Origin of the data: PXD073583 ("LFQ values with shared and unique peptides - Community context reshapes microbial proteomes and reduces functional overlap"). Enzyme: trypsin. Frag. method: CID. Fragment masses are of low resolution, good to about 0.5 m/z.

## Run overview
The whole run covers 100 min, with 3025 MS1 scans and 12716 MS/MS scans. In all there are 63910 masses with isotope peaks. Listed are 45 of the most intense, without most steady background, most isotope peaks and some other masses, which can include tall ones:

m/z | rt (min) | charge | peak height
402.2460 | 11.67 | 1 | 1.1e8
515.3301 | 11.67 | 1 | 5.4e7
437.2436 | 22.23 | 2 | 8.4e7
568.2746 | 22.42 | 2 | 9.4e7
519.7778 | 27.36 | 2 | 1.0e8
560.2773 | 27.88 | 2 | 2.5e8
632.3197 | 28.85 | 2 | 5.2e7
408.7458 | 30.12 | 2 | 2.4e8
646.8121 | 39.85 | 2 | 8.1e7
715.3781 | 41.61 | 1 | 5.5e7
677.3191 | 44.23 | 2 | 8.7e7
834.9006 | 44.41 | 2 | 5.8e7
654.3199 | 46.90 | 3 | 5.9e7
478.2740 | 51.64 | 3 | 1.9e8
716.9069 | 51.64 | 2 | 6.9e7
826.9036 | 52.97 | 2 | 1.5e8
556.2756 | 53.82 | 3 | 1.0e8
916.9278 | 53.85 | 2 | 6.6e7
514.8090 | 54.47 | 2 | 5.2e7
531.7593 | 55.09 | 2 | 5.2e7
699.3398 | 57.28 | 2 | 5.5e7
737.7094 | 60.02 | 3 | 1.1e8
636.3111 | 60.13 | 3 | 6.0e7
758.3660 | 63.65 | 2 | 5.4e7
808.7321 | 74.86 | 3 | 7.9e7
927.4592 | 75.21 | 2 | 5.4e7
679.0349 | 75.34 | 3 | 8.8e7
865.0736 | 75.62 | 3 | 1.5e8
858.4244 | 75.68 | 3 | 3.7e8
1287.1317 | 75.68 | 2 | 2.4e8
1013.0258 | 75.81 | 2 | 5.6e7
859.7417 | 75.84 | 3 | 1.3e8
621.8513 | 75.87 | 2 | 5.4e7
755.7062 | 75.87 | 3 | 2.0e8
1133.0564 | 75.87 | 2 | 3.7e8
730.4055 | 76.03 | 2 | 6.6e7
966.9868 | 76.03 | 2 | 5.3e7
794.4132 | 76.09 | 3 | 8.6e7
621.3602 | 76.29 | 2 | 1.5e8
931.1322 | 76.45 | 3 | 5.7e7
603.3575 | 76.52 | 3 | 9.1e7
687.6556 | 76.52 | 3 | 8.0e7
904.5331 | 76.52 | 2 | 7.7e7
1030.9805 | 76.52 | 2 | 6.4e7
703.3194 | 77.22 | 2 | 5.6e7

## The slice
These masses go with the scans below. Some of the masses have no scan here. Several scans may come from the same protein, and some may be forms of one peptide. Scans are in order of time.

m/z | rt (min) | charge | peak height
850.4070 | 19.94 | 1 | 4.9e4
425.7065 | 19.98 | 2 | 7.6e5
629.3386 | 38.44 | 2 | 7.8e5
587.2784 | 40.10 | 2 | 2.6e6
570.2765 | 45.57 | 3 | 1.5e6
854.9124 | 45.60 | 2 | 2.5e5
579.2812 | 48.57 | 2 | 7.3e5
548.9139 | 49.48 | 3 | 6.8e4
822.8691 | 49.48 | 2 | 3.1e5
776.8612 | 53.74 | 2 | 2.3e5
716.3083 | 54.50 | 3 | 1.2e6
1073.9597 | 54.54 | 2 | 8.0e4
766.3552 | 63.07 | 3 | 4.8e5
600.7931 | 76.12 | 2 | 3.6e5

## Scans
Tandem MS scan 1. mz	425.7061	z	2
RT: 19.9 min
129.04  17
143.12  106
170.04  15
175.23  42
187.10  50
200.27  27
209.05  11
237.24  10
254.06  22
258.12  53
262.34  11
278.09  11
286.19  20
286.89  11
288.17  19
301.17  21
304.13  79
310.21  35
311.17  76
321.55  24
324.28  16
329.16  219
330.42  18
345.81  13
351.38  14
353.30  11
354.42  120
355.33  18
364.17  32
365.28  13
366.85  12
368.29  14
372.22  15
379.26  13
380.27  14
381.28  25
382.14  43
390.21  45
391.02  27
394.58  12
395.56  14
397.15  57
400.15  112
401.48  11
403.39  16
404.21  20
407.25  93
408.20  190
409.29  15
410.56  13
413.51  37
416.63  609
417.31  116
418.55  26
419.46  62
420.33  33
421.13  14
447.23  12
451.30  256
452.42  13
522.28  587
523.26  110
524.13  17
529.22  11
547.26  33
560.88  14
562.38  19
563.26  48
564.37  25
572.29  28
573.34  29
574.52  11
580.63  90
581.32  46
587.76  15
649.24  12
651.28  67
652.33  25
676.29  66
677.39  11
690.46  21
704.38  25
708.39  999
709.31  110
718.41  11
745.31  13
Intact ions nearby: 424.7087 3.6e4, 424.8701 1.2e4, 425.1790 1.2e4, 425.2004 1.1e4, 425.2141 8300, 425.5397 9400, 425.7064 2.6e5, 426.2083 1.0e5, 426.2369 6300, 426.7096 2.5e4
Proposed sequence: AAGEAFER (high)
Marked peaks:
| m/z | ion |
|---|---|
| 708.39 | y6 |
| 416.63 | precursor-H2O++ |
| 522.28 | y4 |
| 451.30 | y3 |
| 329.16 | b4 |
| 400.15 | b5 |
| 709.31 | y6 13C |
| 523.26 | y4 13C |
| 143.12 | b2 |
| 304.13 | y2 |
| 311.17 | b4-H2O |
| 651.28 | y5 |
| 676.29 | b7 |
| 390.21 | y7++ |
| 382.14 | b5-H2O |
| 175.23 | y1 |
| 547.26 | b6 |
| 652.33 | y5 13C |
| 301.17 | a4 |
| 452.42 | y3 13C |
| 677.39 | b7 13C |

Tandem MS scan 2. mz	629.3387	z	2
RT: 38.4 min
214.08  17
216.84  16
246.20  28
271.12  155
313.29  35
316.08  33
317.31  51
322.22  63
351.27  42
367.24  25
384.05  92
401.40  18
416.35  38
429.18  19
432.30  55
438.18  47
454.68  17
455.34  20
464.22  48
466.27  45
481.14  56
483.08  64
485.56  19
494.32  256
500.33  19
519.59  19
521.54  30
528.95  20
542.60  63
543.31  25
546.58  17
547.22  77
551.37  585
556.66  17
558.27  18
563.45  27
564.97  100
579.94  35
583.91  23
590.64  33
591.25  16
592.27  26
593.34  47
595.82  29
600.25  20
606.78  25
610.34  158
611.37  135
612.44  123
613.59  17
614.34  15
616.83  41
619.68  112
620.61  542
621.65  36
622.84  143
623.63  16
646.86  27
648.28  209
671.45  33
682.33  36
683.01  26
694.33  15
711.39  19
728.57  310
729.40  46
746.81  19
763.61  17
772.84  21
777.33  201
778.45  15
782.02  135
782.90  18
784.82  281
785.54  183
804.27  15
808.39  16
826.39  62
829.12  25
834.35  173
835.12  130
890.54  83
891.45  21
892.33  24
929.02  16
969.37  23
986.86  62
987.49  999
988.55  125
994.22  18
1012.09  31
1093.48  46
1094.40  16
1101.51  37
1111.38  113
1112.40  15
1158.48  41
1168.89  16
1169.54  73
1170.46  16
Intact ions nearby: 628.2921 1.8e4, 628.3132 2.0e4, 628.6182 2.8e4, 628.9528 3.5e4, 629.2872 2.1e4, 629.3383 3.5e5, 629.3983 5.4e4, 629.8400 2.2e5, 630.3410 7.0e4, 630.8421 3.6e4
Proposed sequence: VGNPIETDSVVK (high)
Marked peaks:
| m/z | ion |
|---|---|
| 987.49 | y9 |
| 551.37 | y10++ |
| 620.61 | precursor-H2O++ |
| 494.32 | y9++ |
| 648.28 | y6 |
| 777.33 | y7 |
| 610.34 | b6 |
| 271.12 | b3 |
| 988.55 | y9 13C |
| 1111.38 | b11 |
| 890.54 | y8 |
| 547.22 | y5 |
| 826.39 | b8 |
| 481.14 | b5 |
| 432.30 | y4 |
| 464.22 | b5-NH3 |
| 593.34 | b6-NH3 |
| 1093.48 | b11-H2O |
| 1158.48 | y11 |
| 1101.51 | y10 |
| 246.20 | y2 |
| 592.27 | b6-H2O |
| 969.37 | y9-H2O |
| 891.45 | y8 13C |
| 1112.40 | b11 13C |
| 778.45 | y7 13C |

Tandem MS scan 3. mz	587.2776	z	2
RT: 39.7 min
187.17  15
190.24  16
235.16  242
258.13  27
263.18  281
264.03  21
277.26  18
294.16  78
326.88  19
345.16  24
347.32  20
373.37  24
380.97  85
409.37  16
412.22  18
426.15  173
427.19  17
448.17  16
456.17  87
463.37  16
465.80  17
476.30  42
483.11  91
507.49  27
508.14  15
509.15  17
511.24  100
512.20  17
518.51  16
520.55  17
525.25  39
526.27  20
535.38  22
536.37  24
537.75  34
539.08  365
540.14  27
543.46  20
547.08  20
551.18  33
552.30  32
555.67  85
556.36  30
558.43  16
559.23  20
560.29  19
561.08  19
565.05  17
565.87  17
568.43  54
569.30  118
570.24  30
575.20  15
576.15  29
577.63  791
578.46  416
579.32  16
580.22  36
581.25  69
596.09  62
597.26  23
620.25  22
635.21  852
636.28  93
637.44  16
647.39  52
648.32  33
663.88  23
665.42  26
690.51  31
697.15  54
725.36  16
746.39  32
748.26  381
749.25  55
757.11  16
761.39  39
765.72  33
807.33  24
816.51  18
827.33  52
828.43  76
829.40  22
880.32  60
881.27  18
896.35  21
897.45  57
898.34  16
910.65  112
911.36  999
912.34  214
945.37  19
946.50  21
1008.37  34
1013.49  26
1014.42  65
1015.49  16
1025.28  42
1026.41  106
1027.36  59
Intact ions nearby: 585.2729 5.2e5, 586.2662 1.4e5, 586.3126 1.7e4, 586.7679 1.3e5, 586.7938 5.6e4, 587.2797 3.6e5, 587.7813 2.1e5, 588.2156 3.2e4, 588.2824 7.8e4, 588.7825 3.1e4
Proposed sequence: YVYLPEDM(ox)K (high)
Marked peaks:
| m/z | ion |
|---|---|
| 911.36 | y7 |
| 635.21 | y5 |
| 748.26 | y6 |
| 539.08 | b4 |
| 263.18 | b2 |
| 235.16 | a2 |
| 912.34 | y7 13C |
| 426.15 | b3 |
| 511.24 | a4 |
| 456.17 | y7++ |
| 294.16 | y2 |
| 880.32 | b7 |
| 749.25 | y6 13C |
| 540.14 | b4 13C |
| 881.27 | b7 13C |
| 427.19 | b3 13C |

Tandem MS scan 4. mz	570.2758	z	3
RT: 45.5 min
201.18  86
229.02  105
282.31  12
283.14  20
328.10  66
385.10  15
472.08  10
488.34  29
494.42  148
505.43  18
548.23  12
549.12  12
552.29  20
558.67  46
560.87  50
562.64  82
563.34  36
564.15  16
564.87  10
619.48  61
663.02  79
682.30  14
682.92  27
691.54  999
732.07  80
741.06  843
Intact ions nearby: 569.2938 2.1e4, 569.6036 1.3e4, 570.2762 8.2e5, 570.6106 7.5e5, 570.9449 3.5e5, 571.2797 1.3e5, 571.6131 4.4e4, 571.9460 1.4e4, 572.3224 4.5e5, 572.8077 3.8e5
Proposed sequence: DLVGSIDNNEADYKR (fairly high)
Marked peaks:
| m/z | ion |
|---|---|
| 691.54 | y12++ |
| 741.06 | y13++ |
| 494.42 | y13+++ |
| 229.02 | b2 |
| 201.18 | a2 |
| 562.64 | y9++ |
| 663.02 | y11++ |
| 328.10 | b3 |
| 619.48 | y10++ |

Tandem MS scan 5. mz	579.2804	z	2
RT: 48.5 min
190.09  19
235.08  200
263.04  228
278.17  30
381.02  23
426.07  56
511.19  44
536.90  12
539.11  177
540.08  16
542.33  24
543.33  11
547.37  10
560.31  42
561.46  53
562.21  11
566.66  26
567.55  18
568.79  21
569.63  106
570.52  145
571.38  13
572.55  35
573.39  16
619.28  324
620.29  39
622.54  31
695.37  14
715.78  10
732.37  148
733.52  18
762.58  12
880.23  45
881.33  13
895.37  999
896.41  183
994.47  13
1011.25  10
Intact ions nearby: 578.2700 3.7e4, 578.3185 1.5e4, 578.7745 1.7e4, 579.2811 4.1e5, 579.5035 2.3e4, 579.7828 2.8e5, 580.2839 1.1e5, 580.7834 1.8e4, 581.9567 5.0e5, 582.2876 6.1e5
Compared with scan 3, the neutral mass is about 15.99 Da lighter. The peaks in common include that scan's b2, b3, b4 and b7. Shifted by that mass: scan 3's y2 to 278.17, y5 to 619.28, y6 to 732.37, y7 to 895.37.
Proposed sequence: YVYLPEDMK (high)
Marked peaks:
| m/z | ion |
|---|---|
| 895.37 | y7 |
| 619.28 | y5 |
| 263.04 | b2 |
| 235.08 | a2 |
| 896.41 | y7 13C |
| 539.11 | b4 |
| 732.37 | y6 |
| 570.52 | precursor-H2O++ |
| 426.07 | b3 |
| 880.23 | b7 |
| 511.19 | a4 |
| 620.29 | y5 13C |
| 278.17 | y2 |
| 733.52 | y6 13C |
| 540.08 | b4 13C |
| 881.33 | b7 13C |

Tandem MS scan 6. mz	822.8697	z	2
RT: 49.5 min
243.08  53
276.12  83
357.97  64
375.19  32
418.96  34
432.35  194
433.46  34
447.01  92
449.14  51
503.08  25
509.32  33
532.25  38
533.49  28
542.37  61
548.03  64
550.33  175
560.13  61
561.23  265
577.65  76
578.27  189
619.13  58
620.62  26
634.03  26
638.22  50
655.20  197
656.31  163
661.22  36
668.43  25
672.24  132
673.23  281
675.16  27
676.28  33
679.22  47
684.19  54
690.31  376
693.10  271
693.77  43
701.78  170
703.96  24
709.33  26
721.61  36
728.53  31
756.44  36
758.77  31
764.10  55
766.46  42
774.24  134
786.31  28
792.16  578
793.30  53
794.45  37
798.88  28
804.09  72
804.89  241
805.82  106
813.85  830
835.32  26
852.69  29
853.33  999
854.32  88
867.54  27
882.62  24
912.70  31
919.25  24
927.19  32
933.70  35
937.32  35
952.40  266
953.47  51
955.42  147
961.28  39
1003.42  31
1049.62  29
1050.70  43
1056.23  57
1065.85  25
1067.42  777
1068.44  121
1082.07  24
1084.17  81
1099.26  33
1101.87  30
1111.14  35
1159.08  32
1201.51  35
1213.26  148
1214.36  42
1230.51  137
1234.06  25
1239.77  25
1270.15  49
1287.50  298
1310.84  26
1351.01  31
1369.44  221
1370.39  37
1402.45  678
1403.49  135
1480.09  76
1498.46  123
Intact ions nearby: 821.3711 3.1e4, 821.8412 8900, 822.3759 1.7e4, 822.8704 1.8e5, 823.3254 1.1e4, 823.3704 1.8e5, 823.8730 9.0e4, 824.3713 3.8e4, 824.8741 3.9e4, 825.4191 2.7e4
Proposed sequence: IEDGYDVYEEGVEK (high)
Marked peaks:
| m/z | ion |
|---|---|
| 853.33 | y7 |
| 813.85 | precursor-H2O++ |
| 1067.42 | y9 |
| 1402.45 | y12 |
| 792.16 | b7 |
| 690.31 | y6 |
| 1287.50 | y11 |
| 673.23 | y6-NH3 |
| 693.10 | b6 |
| 952.40 | y8 |
| 561.23 | y5 |
| 1369.44 | b12 |
| 432.35 | y4 |
| 578.27 | b5 |
| 550.33 | a5 |
| 701.78 | y12++ |
| 1213.26 | b10 |
| 955.42 | b8 |
| 1230.51 | y10 |
| 1403.49 | y12 13C |
| 774.24 | b7-H2O |
| 672.24 | y6-H2O |
| 1498.46 | b13 |
| 1068.44 | y9 13C |
| 854.32 | y7 13C |
| 276.12 | y2 |
| 1084.17 | b9 |
| 560.13 | b5-H2O |
| 793.30 | b7 13C |
| 243.08 | b2 |
| 953.47 | y8 13C |
| 1214.36 | b10 13C |
| 1370.39 | b12 13C |
| 937.32 | b8-H2O |
| 433.46 | y4 13C |
| 375.19 | y3 |
| 675.16 | b6-H2O |
| 835.32 | y7-H2O |

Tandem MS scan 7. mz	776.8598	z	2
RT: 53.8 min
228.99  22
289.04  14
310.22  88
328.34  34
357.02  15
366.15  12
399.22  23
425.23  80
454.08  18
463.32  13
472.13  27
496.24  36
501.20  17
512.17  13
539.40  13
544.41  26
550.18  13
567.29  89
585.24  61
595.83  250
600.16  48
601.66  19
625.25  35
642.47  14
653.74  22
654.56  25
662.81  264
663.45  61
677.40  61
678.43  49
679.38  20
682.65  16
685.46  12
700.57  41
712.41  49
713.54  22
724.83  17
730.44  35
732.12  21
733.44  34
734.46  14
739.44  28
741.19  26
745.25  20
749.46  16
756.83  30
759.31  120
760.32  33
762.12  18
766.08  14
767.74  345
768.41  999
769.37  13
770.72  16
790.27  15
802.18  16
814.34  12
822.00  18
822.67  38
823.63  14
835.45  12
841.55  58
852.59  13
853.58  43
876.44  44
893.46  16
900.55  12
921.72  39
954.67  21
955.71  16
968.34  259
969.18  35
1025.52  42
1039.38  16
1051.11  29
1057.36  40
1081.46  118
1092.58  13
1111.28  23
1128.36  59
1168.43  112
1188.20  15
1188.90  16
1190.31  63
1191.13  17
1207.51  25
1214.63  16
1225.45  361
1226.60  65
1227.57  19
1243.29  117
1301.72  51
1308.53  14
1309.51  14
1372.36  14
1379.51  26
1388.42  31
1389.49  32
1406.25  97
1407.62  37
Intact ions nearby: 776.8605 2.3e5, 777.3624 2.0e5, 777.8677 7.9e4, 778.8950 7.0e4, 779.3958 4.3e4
Proposed sequence: DLVGSIDNNEADYK (high)
Marked peaks:
| m/z | ion |
|---|---|
| 1225.45 | y11 |
| 767.74 | precursor-H2O++ |
| 662.81 | y12++ |
| 968.34 | y8 |
| 1081.46 | y9 |
| 1243.29 | b12 |
| 1168.43 | y10 |
| 1406.25 | b13 |
| 567.29 | b6-H2O |
| 310.22 | y2 or b3-H2O |
| 425.23 | y3 |
| 1226.60 | y11 13C |
| 585.24 | b6 |
| 1128.36 | b11 |
| 1057.36 | b10 |
| 496.24 | y4 |
| 625.25 | y5 |
| 969.18 | y8 13C |
| 1389.49 | b13-NH3 |
| 1388.42 | b13-H2O |
| 739.44 | y6 |
| 472.13 | b5 |
| 1207.51 | y11-H2O |
| 1111.28 | b11-NH3 |
| 228.99 | b2 |

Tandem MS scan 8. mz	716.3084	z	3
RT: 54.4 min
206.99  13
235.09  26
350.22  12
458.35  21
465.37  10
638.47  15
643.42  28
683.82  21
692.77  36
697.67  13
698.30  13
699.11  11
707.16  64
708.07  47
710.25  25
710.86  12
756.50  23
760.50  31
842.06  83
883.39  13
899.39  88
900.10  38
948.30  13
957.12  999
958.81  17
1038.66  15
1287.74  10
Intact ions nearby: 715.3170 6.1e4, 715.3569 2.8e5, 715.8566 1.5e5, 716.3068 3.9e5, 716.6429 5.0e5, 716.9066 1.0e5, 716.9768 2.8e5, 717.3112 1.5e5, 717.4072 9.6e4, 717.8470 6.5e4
Proposed sequence: AYDDYDEEVLSADDHYVK (fairly high)
Marked peaks:
| m/z | ion |
|---|---|
| 957.12 | y16++ |
| 899.39 | y15++ |
| 842.06 | y14++ |
| 692.77 | y17+++ |
| 760.50 | y13++ |
| 643.42 | y5-H2O |
| 235.09 | b2 |
| 350.22 | b3 |

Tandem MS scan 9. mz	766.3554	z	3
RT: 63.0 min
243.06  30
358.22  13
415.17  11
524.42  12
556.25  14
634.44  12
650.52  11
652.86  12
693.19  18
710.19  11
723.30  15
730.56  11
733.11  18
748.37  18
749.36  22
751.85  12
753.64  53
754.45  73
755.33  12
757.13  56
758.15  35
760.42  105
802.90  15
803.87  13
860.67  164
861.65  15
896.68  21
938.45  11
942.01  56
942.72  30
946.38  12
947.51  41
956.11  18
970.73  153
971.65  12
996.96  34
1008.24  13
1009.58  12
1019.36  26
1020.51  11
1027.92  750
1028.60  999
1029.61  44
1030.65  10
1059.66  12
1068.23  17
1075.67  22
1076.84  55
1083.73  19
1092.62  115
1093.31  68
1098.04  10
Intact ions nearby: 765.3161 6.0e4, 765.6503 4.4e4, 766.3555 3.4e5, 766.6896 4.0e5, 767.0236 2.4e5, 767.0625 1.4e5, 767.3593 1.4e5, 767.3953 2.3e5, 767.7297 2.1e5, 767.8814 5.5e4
Proposed sequence: IEDGYDVYEEGVEKDYFVK (high)
Marked peaks:
| m/z | ion |
|---|---|
| 1027.92 | y17++ |
| 860.67 | y14++ |
| 970.73 | y16++ |
| 1092.62 | y18++ |
| 760.42 | precursor-H2O+++ |
| 942.01 | y15++ |
| 753.64 | y12++ |
| 243.06 | b2 |

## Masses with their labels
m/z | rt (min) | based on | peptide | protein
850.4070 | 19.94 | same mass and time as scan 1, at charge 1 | AAGEAFER | Alpha-glucosidase (A0A1M5ZCK1)
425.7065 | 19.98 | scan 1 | AAGEAFER | Alpha-glucosidase (A0A1M5ZCK1)
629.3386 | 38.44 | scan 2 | VGNPIETDSVVK | Alpha-glucosidase (A0A1M5ZCK1)
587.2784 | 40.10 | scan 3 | YVYLPEDM(ox)K | Alpha-glucosidase (A0A1M5ZCK1)
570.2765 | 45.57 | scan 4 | DLVGSIDNNEADYKR | Alpha-glucosidase (A0A1M5ZCK1)
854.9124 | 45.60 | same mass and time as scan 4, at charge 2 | DLVGSIDNNEADYKR | Alpha-glucosidase (A0A1M5ZCK1)
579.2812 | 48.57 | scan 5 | YVYLPEDMK | Alpha-glucosidase (A0A1M5ZCK1)
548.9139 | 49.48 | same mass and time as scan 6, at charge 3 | IEDGYDVYEEGVEK | Alpha-glucosidase (A0A1M5ZCK1)
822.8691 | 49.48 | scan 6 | IEDGYDVYEEGVEK | Alpha-glucosidase (A0A1M5ZCK1)
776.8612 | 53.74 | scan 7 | DLVGSIDNNEADYK | Alpha-glucosidase (A0A1M5ZCK1)
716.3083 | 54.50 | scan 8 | AYDDYDEEVLSADDHYVK | Alpha-glucosidase (A0A1M5ZCK1)
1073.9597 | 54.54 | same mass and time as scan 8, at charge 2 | AYDDYDEEVLSADDHYVK | Alpha-glucosidase (A0A1M5ZCK1)
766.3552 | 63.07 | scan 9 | IEDGYDVYEEGVEKDYFVK | Alpha-glucosidase (A0A1M5ZCK1)
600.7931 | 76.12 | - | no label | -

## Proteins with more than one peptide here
- Scans 1, 2, 3, 4, 5, 6, 7, 8 and 9: 8 peptides of Alpha-glucosidase (SAMN02745229_02120, A0A1M5ZCK1, Butyrivibrio fibrisolvens). These scans cover residues 7-18, 247-265, 351-365, 391-398, 571-579 and 585-602 of its 659 residues.